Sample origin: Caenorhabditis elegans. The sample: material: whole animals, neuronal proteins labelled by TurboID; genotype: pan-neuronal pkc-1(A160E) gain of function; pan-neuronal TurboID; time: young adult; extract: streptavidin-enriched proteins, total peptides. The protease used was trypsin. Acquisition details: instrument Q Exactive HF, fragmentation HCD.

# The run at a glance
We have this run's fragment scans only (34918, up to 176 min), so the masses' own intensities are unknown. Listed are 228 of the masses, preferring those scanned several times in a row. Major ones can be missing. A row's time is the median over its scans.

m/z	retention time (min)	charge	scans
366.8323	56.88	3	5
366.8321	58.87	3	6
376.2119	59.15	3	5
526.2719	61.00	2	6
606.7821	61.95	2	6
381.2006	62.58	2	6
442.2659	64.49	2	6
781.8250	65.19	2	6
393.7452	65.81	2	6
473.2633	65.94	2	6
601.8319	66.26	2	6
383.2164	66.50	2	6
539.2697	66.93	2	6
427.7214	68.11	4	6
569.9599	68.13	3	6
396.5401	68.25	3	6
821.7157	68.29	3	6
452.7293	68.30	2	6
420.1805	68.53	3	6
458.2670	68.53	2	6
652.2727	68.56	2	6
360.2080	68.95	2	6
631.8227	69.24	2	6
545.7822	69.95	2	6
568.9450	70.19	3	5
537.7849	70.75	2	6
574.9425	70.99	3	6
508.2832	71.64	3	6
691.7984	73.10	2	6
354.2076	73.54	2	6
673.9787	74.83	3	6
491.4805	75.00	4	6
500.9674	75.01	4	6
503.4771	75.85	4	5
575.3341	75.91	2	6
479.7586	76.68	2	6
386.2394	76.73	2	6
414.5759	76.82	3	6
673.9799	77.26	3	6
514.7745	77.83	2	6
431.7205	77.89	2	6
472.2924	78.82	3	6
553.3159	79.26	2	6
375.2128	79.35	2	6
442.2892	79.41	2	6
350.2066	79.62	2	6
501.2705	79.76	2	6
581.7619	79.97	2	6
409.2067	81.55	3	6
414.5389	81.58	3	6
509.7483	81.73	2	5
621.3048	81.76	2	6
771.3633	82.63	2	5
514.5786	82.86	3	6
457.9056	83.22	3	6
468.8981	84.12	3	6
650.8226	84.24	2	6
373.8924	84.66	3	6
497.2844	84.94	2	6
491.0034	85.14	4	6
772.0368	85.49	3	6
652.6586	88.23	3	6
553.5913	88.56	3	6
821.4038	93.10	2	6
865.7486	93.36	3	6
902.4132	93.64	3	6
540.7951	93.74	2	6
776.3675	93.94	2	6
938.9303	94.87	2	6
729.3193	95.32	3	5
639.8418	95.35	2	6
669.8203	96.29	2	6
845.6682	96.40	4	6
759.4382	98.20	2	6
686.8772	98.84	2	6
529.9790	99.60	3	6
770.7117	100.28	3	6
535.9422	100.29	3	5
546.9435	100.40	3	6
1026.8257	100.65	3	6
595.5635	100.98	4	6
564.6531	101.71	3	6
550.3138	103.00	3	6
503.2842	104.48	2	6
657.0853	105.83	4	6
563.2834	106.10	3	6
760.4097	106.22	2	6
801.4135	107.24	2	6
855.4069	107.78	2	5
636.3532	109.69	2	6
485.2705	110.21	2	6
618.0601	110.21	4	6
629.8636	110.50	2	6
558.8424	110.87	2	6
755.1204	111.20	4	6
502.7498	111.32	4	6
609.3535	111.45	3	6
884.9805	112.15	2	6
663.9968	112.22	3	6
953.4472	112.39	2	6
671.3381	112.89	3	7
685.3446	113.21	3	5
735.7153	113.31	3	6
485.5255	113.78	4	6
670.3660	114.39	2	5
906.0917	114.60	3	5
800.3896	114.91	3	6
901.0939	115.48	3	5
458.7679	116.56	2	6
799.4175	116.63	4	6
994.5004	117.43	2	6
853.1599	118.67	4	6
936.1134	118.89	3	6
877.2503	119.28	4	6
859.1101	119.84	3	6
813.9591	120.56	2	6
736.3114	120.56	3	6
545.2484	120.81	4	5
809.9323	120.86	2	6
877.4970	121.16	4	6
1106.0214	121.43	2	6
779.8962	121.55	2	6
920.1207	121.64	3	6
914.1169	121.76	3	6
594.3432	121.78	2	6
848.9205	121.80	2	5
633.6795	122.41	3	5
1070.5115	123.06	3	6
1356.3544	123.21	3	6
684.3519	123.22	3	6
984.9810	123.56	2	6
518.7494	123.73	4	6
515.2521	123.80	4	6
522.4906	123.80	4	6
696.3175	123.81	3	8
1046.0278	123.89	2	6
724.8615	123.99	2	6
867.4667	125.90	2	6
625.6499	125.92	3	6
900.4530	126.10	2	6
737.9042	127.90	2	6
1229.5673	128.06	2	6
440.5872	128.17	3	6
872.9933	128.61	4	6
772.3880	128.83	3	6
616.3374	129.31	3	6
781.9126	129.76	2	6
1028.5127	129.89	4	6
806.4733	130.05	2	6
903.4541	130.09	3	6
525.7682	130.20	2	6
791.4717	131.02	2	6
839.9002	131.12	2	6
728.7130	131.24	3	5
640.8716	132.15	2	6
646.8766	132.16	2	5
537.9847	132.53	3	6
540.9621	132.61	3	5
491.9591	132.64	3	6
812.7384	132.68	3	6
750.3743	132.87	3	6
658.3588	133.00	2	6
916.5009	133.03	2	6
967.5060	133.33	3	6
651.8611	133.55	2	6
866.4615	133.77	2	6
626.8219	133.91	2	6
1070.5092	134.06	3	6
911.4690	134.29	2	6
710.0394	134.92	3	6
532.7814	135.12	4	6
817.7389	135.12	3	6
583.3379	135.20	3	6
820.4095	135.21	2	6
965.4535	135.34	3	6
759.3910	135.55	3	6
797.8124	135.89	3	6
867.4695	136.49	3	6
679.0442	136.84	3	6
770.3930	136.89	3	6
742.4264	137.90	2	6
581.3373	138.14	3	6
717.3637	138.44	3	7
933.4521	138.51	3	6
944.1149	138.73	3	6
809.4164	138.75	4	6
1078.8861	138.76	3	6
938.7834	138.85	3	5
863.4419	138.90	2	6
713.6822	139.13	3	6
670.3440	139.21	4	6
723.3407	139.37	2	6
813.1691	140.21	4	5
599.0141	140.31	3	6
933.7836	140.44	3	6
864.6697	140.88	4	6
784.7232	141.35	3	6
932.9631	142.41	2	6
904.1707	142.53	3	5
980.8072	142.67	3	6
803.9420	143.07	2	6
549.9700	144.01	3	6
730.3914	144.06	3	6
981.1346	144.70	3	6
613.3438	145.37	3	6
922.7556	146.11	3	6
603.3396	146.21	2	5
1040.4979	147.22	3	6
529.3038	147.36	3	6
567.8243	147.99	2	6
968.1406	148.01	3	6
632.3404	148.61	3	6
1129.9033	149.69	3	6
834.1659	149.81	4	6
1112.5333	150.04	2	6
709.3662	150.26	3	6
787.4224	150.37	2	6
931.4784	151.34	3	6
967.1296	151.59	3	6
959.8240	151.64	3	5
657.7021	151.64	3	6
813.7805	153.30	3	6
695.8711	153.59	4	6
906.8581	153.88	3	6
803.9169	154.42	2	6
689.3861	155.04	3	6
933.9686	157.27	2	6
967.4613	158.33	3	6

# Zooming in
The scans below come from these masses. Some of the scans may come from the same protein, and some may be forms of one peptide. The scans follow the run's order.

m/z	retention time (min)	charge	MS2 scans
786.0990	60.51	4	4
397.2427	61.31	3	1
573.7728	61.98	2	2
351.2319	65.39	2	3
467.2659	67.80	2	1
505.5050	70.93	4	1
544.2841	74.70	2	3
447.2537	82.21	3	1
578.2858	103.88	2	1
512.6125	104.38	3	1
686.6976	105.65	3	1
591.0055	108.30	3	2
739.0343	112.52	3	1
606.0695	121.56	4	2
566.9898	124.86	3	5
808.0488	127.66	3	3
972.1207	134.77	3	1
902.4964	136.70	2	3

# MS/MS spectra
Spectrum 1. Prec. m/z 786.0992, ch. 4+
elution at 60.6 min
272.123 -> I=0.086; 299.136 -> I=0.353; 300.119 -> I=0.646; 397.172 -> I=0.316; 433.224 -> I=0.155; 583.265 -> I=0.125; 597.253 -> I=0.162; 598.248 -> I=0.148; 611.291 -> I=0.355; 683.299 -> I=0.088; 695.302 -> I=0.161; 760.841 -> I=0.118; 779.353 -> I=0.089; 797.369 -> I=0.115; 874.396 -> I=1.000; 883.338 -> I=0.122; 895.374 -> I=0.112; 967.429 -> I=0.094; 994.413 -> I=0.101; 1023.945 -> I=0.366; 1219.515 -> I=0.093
Interpretation: unassigned

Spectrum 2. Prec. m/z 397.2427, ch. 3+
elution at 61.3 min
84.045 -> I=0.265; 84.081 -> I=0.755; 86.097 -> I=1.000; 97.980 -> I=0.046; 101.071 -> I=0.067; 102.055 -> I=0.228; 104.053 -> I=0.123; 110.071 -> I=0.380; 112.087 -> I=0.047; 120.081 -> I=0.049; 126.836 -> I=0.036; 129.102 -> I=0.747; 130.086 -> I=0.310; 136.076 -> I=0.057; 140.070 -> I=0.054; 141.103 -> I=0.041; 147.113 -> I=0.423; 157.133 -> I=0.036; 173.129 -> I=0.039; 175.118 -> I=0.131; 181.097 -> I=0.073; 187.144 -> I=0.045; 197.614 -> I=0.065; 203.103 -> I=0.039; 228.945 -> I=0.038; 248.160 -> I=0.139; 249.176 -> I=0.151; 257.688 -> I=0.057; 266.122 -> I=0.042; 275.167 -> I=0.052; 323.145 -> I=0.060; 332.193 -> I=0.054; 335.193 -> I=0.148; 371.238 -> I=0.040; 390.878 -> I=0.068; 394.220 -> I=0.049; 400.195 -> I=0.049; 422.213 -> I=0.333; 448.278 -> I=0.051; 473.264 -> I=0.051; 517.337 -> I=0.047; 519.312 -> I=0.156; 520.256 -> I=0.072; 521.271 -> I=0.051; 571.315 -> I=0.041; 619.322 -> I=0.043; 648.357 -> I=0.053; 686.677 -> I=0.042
Interpretation: KKTAIEAISTK
Assignment confidence: 99%
Protein: Oligomycin sensitivity conferral protein (atp-3, Q7JNG1)
Interpreted peaks: 147.113 (y1+) | 248.160 (y2+) | 335.193 (y3+) | 448.278 (y4+) | 519.312 (y5+) | 648.357 (y6+) | 129.102 (b2++) | 130.086 (y1-NH3+) | 84.045 (immonium E-H2O) | 84.081 (immonium K-NH3) | 86.097 (immonium L/I) | 102.055 (immonium E)

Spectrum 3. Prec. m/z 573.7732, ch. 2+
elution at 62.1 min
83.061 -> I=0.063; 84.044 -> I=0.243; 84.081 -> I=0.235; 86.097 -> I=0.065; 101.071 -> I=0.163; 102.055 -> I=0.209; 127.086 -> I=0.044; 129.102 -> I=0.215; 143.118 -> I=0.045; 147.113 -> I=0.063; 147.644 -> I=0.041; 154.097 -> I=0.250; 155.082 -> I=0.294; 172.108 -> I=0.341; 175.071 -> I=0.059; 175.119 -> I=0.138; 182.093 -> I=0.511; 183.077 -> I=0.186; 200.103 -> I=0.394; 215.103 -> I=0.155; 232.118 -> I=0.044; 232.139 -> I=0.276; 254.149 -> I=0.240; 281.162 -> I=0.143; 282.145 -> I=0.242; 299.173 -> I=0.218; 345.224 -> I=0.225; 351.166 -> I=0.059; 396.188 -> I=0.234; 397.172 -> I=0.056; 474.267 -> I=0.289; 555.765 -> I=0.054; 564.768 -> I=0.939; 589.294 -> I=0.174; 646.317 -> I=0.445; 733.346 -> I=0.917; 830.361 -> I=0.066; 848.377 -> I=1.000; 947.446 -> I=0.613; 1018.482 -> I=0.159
Interpretation: QAVDSGDEIGR
Assignment confidence: 99%
Protein: Reticulon-like protein (ret-1, G5EDI2)
Interpreted peaks: 175.119 (y1+) | 232.139 (y2+) | 345.224 (y3+) | 474.267 (y4+) | 589.294 (y5+) | 646.317 (y6+) | 733.346 (y7+) | 848.377 (y8+) | 947.446 (y9+) | 1018.482 (y10+) | 200.103 (b2+) | 299.173 (b3+) | 830.361 (y8-H2O+) | 182.093 (b2-H2O+) | 183.077 (b2-NH3+) | 281.162 (b3-H2O+) | 282.145 (b3-NH3+) | 396.188 (b4-H2O+) | 397.172 (b4-NH3+) | 101.071 (a1+) | 172.108 (a2+) | 564.768 (parent-H2O++) | 215.103 (internal-VD) | 84.044 (immonium E-H2O) | 86.097 (immonium L/I) | 102.055 (immonium E)

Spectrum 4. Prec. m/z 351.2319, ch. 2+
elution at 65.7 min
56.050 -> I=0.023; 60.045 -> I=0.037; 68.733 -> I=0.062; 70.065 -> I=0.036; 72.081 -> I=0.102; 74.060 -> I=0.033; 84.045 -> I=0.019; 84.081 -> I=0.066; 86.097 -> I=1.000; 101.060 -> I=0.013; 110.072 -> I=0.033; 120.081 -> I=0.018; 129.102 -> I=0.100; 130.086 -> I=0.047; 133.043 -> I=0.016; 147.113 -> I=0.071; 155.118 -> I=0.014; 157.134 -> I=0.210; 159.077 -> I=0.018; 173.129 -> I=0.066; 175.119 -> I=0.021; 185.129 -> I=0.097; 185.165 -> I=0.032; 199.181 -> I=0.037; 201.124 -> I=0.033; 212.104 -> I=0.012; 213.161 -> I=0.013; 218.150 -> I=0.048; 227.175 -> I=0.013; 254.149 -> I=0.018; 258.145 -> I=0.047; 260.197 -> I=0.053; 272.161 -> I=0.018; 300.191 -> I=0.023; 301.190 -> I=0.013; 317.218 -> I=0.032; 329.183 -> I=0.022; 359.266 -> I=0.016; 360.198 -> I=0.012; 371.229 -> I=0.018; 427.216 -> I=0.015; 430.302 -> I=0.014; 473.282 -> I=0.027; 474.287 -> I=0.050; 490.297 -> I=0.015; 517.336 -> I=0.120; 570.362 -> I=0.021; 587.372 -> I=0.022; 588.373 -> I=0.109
Interpretation: unassigned

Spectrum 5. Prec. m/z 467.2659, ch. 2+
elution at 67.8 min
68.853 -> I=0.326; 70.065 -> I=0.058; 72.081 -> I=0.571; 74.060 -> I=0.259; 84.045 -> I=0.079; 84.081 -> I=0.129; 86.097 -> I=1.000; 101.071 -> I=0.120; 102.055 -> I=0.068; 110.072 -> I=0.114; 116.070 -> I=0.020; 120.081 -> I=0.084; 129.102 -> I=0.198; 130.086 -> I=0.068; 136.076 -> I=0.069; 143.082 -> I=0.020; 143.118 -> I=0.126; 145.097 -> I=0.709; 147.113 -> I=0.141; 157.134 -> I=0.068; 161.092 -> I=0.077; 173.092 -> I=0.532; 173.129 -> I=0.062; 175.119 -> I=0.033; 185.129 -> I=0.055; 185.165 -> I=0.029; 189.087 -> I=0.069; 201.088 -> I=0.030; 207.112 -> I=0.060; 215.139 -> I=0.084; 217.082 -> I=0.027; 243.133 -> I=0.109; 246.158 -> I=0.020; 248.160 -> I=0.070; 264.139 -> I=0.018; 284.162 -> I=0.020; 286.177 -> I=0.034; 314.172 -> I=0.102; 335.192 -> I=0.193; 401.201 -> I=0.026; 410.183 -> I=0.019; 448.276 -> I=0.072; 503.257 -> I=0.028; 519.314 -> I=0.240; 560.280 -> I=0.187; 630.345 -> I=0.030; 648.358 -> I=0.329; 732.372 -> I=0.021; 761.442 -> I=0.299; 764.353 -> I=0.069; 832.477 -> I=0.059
Relative to scan 2, the neutral mass is about 256.19 Da lighter. Shared peaks include scan 2's y1+, y2+, y3+, y4+, y5+ and y6+.
Interpretation: TAIEAISTK
Assignment confidence: 99%
Protein: Oligomycin sensitivity conferral protein (atp-3, Q7JNG1)
Interpreted peaks: 147.113 (y1+) | 248.160 (y2+) | 335.192 (y3+) | 448.276 (y4+) | 519.314 (y5+) | 648.358 (y6+) | 761.442 (y7+) | 832.477 (y8+) | 173.092 (b2+) | 286.177 (b3+) | 129.102 (y1-H2O+) | 130.086 (y1-NH3+) | 630.345 (y6-H2O+) | 74.060 (a1+) | 145.097 (a2+) | 157.134 (internal-AI-CO) | 161.092 (internal-ST-CO) | 185.129 (internal-AI) | 189.087 (internal-ST) | 201.088 (internal-EA) | 215.139 (internal-IE-CO) | 243.133 (internal-IE) | 314.172 (internal-AIE) | 401.201 (internal-EAIS) | 84.045 (immonium E-H2O) | 84.081 (immonium K-NH3) | 86.097 (immonium L/I) | 102.055 (immonium E)

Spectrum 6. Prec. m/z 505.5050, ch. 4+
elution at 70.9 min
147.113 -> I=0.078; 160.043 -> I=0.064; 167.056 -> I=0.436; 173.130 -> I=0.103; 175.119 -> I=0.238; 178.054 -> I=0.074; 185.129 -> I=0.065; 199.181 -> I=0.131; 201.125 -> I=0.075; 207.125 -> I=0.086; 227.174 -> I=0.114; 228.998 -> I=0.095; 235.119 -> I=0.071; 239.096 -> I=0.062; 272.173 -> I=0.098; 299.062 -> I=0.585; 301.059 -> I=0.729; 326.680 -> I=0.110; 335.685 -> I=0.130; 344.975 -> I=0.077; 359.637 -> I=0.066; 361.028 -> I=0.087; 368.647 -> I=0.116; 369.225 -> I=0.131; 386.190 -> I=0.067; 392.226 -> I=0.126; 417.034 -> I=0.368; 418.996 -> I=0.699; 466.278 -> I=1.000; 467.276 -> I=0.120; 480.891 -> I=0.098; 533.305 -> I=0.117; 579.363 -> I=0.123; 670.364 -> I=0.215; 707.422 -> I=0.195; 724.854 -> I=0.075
Interpretation: [Acetyl]-MHGSGHSLTGAPHQIPPPR
Assignment confidence: 90%
Protein: Serine/threonine-protein phosphatase 2A regulatory subunit pptr-1 (pptr-1, O18178)
Interpreted peaks: 175.119 (y1+) | 272.173 (y2+) | 369.225 (y3+) | 466.278 (y4+) | 579.363 (y5+) | 707.422 (y6+) | 368.647 (b7++) | 480.891 (b14+++) | 359.637 (b7-H2O++) | 670.364 (internal-PHQIPP)

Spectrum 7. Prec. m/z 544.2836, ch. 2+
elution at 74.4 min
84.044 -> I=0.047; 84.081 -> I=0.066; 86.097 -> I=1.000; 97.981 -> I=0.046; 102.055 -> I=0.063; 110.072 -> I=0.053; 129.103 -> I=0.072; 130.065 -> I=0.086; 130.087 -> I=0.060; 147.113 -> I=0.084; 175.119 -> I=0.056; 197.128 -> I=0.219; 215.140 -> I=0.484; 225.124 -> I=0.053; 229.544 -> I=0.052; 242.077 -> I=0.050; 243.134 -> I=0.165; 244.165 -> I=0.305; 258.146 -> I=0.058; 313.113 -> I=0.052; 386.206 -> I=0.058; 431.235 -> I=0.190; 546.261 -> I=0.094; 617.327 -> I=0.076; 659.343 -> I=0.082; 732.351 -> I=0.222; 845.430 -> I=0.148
Interpretation: ELLDNVEQK
Assignment confidence: 99%
Protein: Reticulon-like protein (ret-1, G5EDI2)
Interpreted peaks: 147.113 (y1+) | 617.327 (y5+) | 732.351 (y6+) | 845.430 (y7+) | 243.134 (b2+) | 129.103 (y1-H2O+) | 130.087 (y1-NH3+) | 258.146 (y2-NH3+) | 386.206 (y3-H2O+) | 225.124 (b2-H2O+) | 102.055 (a1+) | 215.140 (a2+) | 84.044 (immonium E-H2O) | 84.081 (immonium K-NH3) | 86.097 (immonium L/I)

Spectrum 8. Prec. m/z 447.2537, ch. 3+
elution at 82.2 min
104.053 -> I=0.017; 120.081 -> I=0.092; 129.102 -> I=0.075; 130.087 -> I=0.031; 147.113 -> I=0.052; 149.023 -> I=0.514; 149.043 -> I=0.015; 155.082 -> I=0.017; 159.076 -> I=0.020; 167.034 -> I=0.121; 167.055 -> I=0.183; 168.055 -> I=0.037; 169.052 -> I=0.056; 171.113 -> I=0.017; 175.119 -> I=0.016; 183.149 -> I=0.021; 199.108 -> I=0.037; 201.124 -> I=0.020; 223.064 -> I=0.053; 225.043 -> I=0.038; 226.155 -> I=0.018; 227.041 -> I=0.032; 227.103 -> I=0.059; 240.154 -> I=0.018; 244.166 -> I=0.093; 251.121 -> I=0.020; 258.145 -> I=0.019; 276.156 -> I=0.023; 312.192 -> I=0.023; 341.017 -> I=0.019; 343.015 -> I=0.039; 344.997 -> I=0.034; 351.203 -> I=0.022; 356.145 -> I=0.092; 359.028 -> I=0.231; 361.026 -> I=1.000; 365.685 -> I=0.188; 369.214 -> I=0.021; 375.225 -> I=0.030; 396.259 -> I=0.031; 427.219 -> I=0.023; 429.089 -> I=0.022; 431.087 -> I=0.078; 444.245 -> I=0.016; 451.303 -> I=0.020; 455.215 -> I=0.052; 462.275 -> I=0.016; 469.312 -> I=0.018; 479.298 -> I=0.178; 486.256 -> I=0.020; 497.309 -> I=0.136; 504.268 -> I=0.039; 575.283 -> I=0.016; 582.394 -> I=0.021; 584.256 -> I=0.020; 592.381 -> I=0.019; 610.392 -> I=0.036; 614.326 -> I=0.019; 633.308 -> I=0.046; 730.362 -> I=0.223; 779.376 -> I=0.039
Interpretation: KGPLTIPEEVEK
Assignment confidence: 99%
Protein: Reticulon-like protein (ret-1, G5EDI2)
Interpreted peaks: 147.113 (y1+) | 276.156 (y2+) | 375.225 (y3+) | 504.268 (y4+) | 633.308 (y5+) | 730.362 (y6+) | 365.685 (y6++) | 396.259 (b4+) | 497.309 (b5+) | 610.392 (b6+) | 129.102 (y1-H2O+) | 130.087 (y1-NH3+) | 258.145 (y2-H2O+) | 486.256 (y4-H2O+) | 479.298 (b5-H2O+) | 240.154 (b5-H2O++) | 592.381 (b6-H2O+) | 469.312 (a5+) | 582.394 (a6+) | 312.192 (internal-PLT) | 356.145 (internal-PEE) | 369.214 (internal-GPLT) | 455.215 (internal-PEEV) | 584.256 (internal-PEEVE)

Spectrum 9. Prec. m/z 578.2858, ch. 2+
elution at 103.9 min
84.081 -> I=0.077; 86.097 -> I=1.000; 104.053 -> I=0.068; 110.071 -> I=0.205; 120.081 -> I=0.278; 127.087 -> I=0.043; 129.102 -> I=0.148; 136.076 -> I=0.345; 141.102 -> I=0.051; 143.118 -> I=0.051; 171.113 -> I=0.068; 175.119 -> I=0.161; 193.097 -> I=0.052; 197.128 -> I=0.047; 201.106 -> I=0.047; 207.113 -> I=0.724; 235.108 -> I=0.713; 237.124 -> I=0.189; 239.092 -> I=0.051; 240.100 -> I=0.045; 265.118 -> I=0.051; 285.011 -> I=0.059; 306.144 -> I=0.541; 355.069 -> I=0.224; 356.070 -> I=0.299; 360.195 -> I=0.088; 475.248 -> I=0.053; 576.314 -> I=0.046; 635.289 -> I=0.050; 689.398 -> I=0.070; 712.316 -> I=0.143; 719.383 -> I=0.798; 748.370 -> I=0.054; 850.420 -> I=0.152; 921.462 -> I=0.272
Interpretation: SFAMPFNSVR
Assignment confidence: 90%
Protein: GRAM domain-containing protein (C18B2.4, Q18075)
Interpreted peaks: 175.119 (y1+) | 719.383 (y6+) | 360.195 (y6++) | 850.420 (y7+) | 921.462 (y8+) | 235.108 (b2+) | 306.144 (b3+) | 207.113 (a2+) | 104.053 (immonium M) | 120.081 (immonium F)

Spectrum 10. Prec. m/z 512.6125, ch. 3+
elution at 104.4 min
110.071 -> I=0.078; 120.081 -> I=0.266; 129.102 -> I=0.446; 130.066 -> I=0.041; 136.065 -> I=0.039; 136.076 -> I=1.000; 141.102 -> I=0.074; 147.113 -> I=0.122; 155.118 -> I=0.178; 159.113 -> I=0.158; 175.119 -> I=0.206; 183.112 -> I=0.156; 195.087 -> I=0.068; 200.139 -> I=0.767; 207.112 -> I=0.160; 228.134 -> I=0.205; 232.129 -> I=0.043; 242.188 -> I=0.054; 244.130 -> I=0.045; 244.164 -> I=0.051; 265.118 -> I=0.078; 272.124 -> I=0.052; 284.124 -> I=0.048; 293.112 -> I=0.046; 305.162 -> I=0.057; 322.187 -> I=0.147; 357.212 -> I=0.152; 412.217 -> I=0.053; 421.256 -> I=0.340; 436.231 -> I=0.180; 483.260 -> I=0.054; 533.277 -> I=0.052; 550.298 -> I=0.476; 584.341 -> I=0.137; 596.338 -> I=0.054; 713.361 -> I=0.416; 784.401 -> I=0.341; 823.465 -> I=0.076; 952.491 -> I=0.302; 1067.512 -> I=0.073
Interpretation: NILKDPAAYEVFR
Assignment confidence: 99%
Protein: RIIa domain-containing protein (CELE_F39H12.3, Q20199)
Interpreted peaks: 175.119 (y1+) | 322.187 (y2+) | 421.256 (y3+) | 550.298 (y4+) | 713.361 (y5+) | 784.401 (y6+) | 952.491 (y8+) | 1067.512 (y9+) | 228.134 (b2+) | 584.341 (b5+) | 823.465 (b8+) | 305.162 (y2-NH3+) | 533.277 (y4-NH3+) | 200.139 (a2+) | 242.188 (internal-LK) | 244.130 (internal-KD) | 265.118 (internal-YE-CO) | 284.124 (internal-DPA) | 293.112 (internal-YE) | 357.212 (internal-LKD) | 412.217 (internal-KDPA) | 120.081 (immonium F) | 136.076 (immonium Y)

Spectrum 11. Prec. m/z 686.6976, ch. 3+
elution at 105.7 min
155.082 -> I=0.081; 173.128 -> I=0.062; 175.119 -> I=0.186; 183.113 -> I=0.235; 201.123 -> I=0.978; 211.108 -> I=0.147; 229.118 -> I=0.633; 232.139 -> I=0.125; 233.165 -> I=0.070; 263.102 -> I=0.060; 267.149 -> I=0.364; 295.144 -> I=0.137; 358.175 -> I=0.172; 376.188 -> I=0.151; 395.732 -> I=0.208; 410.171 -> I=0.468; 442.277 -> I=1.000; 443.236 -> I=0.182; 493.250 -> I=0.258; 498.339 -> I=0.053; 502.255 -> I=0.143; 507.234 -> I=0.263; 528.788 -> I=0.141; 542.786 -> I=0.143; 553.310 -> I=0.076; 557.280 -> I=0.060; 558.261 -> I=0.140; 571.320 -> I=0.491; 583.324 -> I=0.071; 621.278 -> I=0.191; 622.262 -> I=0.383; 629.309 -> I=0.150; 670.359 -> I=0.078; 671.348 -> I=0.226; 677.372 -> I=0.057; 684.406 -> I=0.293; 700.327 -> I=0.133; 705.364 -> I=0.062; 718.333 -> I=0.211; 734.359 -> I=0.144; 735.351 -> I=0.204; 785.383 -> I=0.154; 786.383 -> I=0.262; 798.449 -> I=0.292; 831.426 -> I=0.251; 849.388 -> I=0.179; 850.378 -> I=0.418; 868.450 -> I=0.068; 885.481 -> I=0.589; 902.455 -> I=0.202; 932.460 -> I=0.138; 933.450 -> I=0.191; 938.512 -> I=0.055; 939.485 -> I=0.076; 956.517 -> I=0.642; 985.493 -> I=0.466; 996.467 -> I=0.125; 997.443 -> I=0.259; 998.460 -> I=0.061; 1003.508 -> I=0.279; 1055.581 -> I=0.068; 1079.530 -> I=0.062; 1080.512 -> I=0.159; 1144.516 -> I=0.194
Interpretation: KSANDTTLATVASNLEPIGR
Assignment confidence: 99%
Protein: Guanine nucleotide-binding protein subunit beta-1 (gpb-1, P17343)
Interpreted peaks: 175.119 (y1+) | 232.139 (y2+) | 442.277 (y4+) | 571.320 (y5+) | 684.406 (y6+) | 798.449 (y7+) | 885.481 (y8+) | 443.236 (y8++) | 956.517 (y9+) | 1055.581 (y10+) | 718.333 (b7+) | 831.426 (b8+) | 902.455 (b9+) | 1003.508 (b10+) | 502.255 (b10++) | 553.310 (y5-H2O+) | 868.450 (y8-NH3+) | 938.512 (y9-H2O+) | 939.485 (y9-NH3+) | 700.327 (b7-H2O+) | 985.493 (b10-H2O+) | 493.250 (b10-H2O++) | 542.786 (b11-H2O++) | 173.128 (internal-TV-CO) | 183.113 (internal-TV-H2O) | 201.123 (internal-TV)

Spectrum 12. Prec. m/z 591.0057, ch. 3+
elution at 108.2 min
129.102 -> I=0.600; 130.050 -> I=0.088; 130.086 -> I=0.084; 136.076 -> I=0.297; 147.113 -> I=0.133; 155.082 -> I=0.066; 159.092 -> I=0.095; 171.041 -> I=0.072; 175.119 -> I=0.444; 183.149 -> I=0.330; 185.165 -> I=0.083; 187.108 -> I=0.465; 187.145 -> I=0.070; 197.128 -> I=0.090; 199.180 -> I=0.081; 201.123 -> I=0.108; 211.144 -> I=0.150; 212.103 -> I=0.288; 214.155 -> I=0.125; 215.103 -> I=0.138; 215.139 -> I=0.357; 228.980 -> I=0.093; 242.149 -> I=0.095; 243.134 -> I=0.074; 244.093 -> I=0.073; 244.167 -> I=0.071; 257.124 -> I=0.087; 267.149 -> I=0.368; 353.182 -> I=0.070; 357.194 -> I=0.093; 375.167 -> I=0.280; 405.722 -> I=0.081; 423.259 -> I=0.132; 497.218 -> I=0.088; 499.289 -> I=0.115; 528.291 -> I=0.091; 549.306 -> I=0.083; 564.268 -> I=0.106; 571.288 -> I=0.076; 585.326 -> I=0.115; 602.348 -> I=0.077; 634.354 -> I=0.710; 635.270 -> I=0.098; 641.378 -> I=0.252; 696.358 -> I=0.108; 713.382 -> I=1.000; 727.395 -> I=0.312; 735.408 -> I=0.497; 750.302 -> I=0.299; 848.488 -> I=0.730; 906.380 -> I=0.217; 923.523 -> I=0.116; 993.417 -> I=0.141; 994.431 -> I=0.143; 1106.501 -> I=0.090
Interpretation: DVKLEQPLLTPNYLK
Assignment confidence: 99%
Protein: GRAM domain-containing protein (C18B2.4, Q18075)
Interpreted peaks: 147.113 (y1+) | 423.259 (y3+) | 634.354 (y5+) | 735.408 (y6+) | 848.488 (y7+) | 215.103 (b2+) | 585.326 (b5+) | 713.382 (b6+) | 357.194 (b6++) | 405.722 (b7++) | 923.523 (b8+) | 129.102 (y1-H2O+) | 130.086 (y1-NH3+) | 696.358 (b6-NH3+) | 187.108 (a2+) | 183.149 (internal-PL-CO) | 187.145 (internal-LT-CO) | 197.128 (internal-LT-H2O) | 211.144 (internal-PL) | 212.103 (internal-PN) | 215.139 (internal-LT) | 243.134 (internal-LE) | 375.167 (internal-PNY) | 499.289 (internal-KLEQ) | 136.076 (immonium Y)

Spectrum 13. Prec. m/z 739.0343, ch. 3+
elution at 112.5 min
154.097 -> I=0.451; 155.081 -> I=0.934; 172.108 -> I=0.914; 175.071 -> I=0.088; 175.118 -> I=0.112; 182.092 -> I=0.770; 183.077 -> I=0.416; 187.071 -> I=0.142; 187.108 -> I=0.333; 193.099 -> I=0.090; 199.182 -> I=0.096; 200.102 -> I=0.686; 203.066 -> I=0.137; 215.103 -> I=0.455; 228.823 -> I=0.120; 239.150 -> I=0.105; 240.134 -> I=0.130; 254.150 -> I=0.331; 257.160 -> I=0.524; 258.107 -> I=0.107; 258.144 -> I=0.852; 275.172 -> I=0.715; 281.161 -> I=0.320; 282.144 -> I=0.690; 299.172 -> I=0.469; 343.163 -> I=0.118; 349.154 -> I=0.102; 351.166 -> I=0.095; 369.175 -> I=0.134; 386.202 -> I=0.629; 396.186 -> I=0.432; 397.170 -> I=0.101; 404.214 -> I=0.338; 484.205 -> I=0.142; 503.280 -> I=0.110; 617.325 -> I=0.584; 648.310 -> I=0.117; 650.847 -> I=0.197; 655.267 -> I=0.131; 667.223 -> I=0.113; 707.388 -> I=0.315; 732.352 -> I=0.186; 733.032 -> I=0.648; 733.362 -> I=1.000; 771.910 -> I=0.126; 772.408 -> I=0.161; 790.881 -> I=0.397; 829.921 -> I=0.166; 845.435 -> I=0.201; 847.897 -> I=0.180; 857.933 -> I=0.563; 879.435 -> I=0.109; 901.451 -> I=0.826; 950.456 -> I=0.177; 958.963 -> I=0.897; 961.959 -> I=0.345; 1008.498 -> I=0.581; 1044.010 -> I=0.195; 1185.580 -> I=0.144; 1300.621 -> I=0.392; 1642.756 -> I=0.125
Against scan 7, the neutral mass is about 1127.53 Da heavier. The peaks in common include that scan's y5+, y6+ and y7+.
Interpretation: QAVDSGDEIGRELLDNVEQK
Assignment confidence: 99%
Protein: Reticulon-like protein (ret-1, G5EDI2)
Interpreted peaks: 275.172 (y2+) | 404.214 (y3+) | 503.280 (y4+) | 617.325 (y5+) | 732.352 (y6+) | 845.435 (y7+) | 650.847 (y11++) | 707.388 (y12++) | 771.910 (y13++) | 857.933 (y15++) | 901.451 (y16++) | 958.963 (y17++) | 1008.498 (y18++) | 1044.010 (y19++) | 200.102 (b2+) | 299.172 (b3+) | 257.160 (y2-H2O+) | 258.144 (y2-NH3+) | 386.202 (y3-H2O+) | 950.456 (y17-NH3++) | 182.092 (b2-H2O+) | 183.077 (b2-NH3+) | 281.161 (b3-H2O+) | 282.144 (b3-NH3+) | 396.186 (b4-H2O+) | 397.170 (b4-NH3+) | 484.205 (b5-NH3+) | 655.267 (b7-H2O+) | 790.881 (b15-H2O++) | 847.897 (b16-H2O++) | 961.959 (b18-H2O++) | 172.108 (a2+) | 733.032 (parent-H2O+++) | 733.362 (parent-NH3+++) | 175.071 (internal-DS-CO) | 187.108 (internal-VD-CO) | 203.066 (internal-DS) | 215.103 (internal-VD) | 258.107 (internal-EQ) | 343.163 (internal-LDN) | 772.408 (y13++ M+1)

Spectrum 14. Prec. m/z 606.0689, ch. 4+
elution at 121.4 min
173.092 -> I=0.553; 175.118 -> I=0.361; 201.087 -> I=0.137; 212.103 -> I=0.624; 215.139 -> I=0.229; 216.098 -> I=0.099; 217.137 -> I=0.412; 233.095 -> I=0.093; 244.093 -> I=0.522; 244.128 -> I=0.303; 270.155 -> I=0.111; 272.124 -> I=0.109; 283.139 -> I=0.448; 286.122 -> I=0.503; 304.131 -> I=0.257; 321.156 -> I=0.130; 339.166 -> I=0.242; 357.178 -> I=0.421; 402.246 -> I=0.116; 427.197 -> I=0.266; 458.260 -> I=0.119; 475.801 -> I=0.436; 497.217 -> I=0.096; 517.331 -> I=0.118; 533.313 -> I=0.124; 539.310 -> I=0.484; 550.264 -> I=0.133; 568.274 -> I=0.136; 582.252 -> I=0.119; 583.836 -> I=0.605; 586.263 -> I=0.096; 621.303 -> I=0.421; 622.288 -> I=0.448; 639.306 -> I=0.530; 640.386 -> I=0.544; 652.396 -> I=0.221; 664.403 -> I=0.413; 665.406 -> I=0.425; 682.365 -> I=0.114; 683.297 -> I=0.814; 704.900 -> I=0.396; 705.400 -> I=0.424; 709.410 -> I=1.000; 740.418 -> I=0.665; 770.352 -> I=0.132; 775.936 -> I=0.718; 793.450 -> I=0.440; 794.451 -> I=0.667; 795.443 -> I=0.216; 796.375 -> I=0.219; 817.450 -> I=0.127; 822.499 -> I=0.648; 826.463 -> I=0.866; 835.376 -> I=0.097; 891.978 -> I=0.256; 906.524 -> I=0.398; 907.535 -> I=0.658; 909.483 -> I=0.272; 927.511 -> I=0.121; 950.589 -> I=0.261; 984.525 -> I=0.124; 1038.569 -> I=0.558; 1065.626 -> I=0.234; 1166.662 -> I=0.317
Interpretation: QDLPNAMTAAELTDKLGLHNLR
Assignment confidence: 99%
Protein: ADP-ribosylation factor (arf-5, G5EFK4)
Interpreted peaks: 175.118 (y1+) | 402.246 (y3+) | 539.310 (y4+) | 270.155 (y4++) | 652.396 (y5+) | 709.410 (y6+) | 822.499 (y7+) | 950.589 (y8+) | 475.801 (y8++) | 1065.626 (y9+) | 533.313 (y9++) | 1166.662 (y10+) | 583.836 (y10++) | 640.386 (y11++) | 704.900 (y12++) | 740.418 (y13++) | 775.936 (y14++) | 826.463 (y15++) | 891.978 (y16++) | 927.511 (y17++) | 984.525 (y18++) | 244.093 (b2+) | 357.178 (b3+) | 568.274 (b5+) | 639.306 (b6+) | 770.352 (b7+) | 817.450 (y15-H2O++) | 339.166 (b3-H2O+) | 550.264 (b5-H2O+) | 621.303 (b6-H2O+) | 622.288 (b6-NH3+) | 216.098 (a2+) | 173.092 (internal-TA) | 201.087 (internal-AE) | 212.103 (internal-PN) | 215.139 (internal-LT) | 233.095 (internal-MT) | 244.128 (internal-DK) | 272.124 (internal-AAE) | 283.139 (internal-PNA) | 286.122 (internal-AMT-H2O) | 304.131 (internal-AMT) | 458.260 (internal-LTDK) | 586.263 (internal-PNAMTA) | 705.400 (y12++ M+1)

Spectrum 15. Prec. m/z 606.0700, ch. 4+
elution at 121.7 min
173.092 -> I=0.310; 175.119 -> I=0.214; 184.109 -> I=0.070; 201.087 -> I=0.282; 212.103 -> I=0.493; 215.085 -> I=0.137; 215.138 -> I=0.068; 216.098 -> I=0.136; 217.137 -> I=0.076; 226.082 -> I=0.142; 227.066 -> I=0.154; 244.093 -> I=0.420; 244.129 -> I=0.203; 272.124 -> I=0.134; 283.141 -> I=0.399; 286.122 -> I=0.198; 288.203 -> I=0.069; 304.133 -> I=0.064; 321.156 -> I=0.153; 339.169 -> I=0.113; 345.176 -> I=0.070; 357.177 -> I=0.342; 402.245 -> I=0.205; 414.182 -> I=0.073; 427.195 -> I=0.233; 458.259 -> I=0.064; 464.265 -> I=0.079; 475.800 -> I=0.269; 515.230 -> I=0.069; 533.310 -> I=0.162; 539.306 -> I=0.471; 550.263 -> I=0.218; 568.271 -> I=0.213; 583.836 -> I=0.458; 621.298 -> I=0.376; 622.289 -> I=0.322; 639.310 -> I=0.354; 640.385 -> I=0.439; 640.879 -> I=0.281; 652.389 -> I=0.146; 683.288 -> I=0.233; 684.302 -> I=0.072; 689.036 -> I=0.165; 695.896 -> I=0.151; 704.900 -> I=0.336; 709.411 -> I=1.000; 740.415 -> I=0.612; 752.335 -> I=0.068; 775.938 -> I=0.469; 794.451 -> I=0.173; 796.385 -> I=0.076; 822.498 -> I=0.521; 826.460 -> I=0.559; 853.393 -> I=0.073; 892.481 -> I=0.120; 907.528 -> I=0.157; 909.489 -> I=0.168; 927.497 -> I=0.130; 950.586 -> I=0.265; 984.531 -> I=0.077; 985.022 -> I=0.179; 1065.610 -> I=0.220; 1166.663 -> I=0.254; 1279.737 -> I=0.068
The same precursor as scan 14 and at about the same time. Shared peaks include scan 14's y10++, y11++, y12++, y13++, y14++, y15++, y17++ and y18++.
Interpretation: QDLPNAMTAAELTDKLGLHNLR
Assignment confidence: 99%
Protein: ADP-ribosylation factor (arf-5, G5EFK4)
Interpreted peaks: 175.119 (y1+) | 288.203 (y2+) | 402.245 (y3+) | 539.306 (y4+) | 652.389 (y5+) | 709.411 (y6+) | 822.498 (y7+) | 950.586 (y8+) | 475.800 (y8++) | 1065.610 (y9+) | 533.310 (y9++) | 1166.663 (y10+) | 583.836 (y10++) | 1279.737 (y11+) | 640.385 (y11++) | 704.900 (y12++) | 740.415 (y13++) | 775.938 (y14++) | 826.460 (y15++) | 927.497 (y17++) | 984.531 (y18++) | 689.036 (y19+++) | 244.093 (b2+) | 357.177 (b3+) | 568.271 (b5+) | 639.310 (b6+) | 695.896 (y12-H2O++) | 226.082 (b2-H2O+) | 227.066 (b2-NH3+) | 339.169 (b3-H2O+) | 550.263 (b5-H2O+) | 621.298 (b6-H2O+) | 622.289 (b6-NH3+) | 752.335 (b7-H2O+) | 853.393 (b8-H2O+) | 216.098 (a2+) | 173.092 (internal-TA) | 184.109 (internal-PN-CO) | 201.087 (internal-AE) | 212.103 (internal-PN) | 215.138 (internal-LT) | 244.129 (internal-DK) | 272.124 (internal-AAE) | 283.141 (internal-PNA) | 286.122 (internal-AMT-H2O) | 304.133 (internal-AMT) | 345.176 (internal-TDK) | 414.182 (internal-PNAM) | 458.259 (internal-LTDK) | 515.230 (internal-PNAMT)

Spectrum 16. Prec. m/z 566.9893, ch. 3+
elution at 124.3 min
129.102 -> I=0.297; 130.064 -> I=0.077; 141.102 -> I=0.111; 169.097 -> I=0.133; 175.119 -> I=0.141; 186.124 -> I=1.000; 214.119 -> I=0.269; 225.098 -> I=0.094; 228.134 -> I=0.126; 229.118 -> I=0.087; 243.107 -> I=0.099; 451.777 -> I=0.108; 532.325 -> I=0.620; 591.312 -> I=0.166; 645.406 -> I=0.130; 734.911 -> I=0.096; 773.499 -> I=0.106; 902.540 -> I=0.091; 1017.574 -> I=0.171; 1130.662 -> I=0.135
Interpretation: NVQNIIDEKLPFLR
Assignment confidence: 99%
Protein: Reticulon-like protein (ret-1, G5EDI2)
Interpreted peaks: 175.119 (y1+) | 532.325 (y4+) | 645.406 (y5+) | 773.499 (y6+) | 902.540 (y7+) | 451.777 (y7++) | 1017.574 (y8+) | 1130.662 (y9+) | 214.119 (b2+) | 734.911 (y12-NH3++) | 186.124 (a2+) | 228.134 (internal-VQ) | 229.118 (internal-ID) | 243.107 (internal-QN)

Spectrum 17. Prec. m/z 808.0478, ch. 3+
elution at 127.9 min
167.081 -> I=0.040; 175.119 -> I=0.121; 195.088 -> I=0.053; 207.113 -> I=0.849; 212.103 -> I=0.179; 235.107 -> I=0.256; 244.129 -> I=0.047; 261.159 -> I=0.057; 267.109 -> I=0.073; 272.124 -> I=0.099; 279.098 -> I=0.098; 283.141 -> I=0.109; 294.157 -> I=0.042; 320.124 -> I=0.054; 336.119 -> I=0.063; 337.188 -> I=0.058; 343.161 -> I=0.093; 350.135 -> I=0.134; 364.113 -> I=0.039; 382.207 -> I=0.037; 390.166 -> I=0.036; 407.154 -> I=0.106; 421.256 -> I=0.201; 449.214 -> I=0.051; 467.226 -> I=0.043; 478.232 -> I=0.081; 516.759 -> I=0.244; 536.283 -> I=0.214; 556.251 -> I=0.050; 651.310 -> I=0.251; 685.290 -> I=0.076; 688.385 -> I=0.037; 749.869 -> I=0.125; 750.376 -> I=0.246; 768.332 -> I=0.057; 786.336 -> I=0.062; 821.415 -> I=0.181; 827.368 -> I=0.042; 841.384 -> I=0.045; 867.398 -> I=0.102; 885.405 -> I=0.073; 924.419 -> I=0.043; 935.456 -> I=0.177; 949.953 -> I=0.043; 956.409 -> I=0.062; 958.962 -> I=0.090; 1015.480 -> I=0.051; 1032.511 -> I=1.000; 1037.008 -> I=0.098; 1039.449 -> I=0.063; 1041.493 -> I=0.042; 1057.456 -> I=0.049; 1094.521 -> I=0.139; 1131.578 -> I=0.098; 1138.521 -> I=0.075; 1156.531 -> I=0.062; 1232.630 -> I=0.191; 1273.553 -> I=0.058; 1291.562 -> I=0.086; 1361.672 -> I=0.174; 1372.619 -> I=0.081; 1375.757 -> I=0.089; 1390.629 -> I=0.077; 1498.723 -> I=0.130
Interpretation: AYDGVGDFVHETVPNAVDDFVR
Assignment confidence: 99%
Protein: Reticulon-like protein (ret-1, G5EDI2)
Interpreted peaks: 175.119 (y1+) | 421.256 (y3+) | 536.283 (y4+) | 651.310 (y5+) | 750.376 (y6+) | 821.415 (y7+) | 935.456 (y8+) | 1032.511 (y9+) | 516.759 (y9++) | 1131.578 (y10+) | 1232.630 (y11+) | 1361.672 (y12+) | 1498.723 (y13+) | 749.869 (y13++) | 958.962 (y17++) | 1037.008 (y19++) | 1094.521 (y20++) | 235.107 (b2+) | 350.135 (b3+) | 407.154 (b4+) | 924.419 (b9+) | 1291.562 (b12+) | 1390.629 (b13+) | 1015.480 (y9-NH3+) | 949.953 (y17-H2O++) | 1273.553 (b12-H2O+) | 1372.619 (b13-H2O+) | 207.113 (a2+) | 212.103 (internal-PN) | 267.109 (internal-HE) | 272.124 (internal-DGV) | 279.098 (internal-YD) | 283.141 (internal-PNA) | 320.124 (internal-GDF) | 336.119 (internal-YDG) | 382.207 (internal-VPNA) | 467.226 (internal-VHET)

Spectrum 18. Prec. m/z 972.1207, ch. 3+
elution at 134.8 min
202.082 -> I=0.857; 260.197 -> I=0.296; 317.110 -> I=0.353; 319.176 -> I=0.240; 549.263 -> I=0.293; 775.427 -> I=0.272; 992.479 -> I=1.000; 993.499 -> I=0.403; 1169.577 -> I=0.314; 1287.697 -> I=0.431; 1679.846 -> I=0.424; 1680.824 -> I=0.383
Interpretation: NSDMEFVQFHPTGIYGVGC[Carbamidomethyl]LITEGSR
Assignment confidence: 90%
Protein: Succinate dehydrogenase [ubiquinone] flavoprotein subunit, mitochondrial (sdha-2, O44954)
Interpreted peaks: 319.176 (y3+) | 549.263 (y5+) | 775.427 (y7+) | 992.479 (y9+) | 1679.846 (y16+) | 1169.577 (y21++) | 202.082 (b2+) | 317.110 (b3+)

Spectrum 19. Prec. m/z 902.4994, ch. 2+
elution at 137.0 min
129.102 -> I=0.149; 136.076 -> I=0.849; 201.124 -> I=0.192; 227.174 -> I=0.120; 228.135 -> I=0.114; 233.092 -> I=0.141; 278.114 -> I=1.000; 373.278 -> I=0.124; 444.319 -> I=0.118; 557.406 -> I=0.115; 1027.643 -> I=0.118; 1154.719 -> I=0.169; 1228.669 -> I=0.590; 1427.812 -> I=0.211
Interpretation: YNVDSAQELVQLALIK
Assignment confidence: 90%
Protein: Serine/threonine-protein phosphatase 2A regulatory subunit pptr-1 (pptr-1, O18178)
Interpreted peaks: 373.278 (y3+) | 444.319 (y4+) | 557.406 (y5+) | 1154.719 (y10+) | 1427.812 (y13+) | 278.114 (b2+) | 129.102 (y1-H2O+) | 227.174 (internal-LI) | 228.135 (internal-VQ) | 136.076 (immonium Y)

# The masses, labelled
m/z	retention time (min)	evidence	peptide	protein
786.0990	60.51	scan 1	no label	-
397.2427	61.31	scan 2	KKTAIEAISTK	atp-3
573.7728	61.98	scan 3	QAVDSGDEIGR	ret-1
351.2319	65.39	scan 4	no label	-
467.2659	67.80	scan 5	TAIEAISTK	atp-3
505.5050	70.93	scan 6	[Acetyl]-MHGSGHSLTGAPHQIPPPR	pptr-1
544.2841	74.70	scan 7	ELLDNVEQK	ret-1
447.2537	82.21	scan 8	KGPLTIPEEVEK	ret-1
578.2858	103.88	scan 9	SFAMPFNSVR	C18B2.4
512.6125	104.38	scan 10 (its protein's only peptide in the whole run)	NILKDPAAYEVFR	RIIa domain-containing protein (Q20199) (rests on one peptide)
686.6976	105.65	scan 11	KSANDTTLATVASNLEPIGR	gpb-1
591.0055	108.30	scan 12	DVKLEQPLLTPNYLK	C18B2.4
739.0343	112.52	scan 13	QAVDSGDEIGRELLDNVEQK	ret-1
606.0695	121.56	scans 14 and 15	QDLPNAMTAAELTDKLGLHNLR	arf-5
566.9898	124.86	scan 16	NVQNIIDEKLPFLR	ret-1
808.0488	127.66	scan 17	AYDGVGDFVHETVPNAVDDFVR	ret-1
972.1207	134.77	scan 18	NSDMEFVQFHPTGIYGVGC[Carbamidomethyl]LITEGSR	sdha-2
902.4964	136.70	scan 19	YNVDSAQELVQLALIK	pptr-1

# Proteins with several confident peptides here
- Scans 2 and 5: 2 peptides of Oligomycin sensitivity conferral protein (atp-3, Q7JNG1). These scans cover residues 103-113 of its 228 residues.
- Scans 3, 7, 8, 13, 16 and 17: 6 peptides of Reticulon-like protein (ret-1, G5EDI2). These scans cover residues 2854-2873, 2888-2909, 2986-2997 and 3278-3291 of its 3303 residues.
- Scans 6 and 19: 2 peptides of Serine/threonine-protein phosphatase 2A regulatory subunit pptr-1 (pptr-1, O18178). These scans cover residues 1-19 and 62-77 of its 542 residues.
- Scans 9 and 12: 2 peptides of GRAM domain-containing protein (C18B2.4, Q18075). These scans cover residues 69-93 of its 296 residues.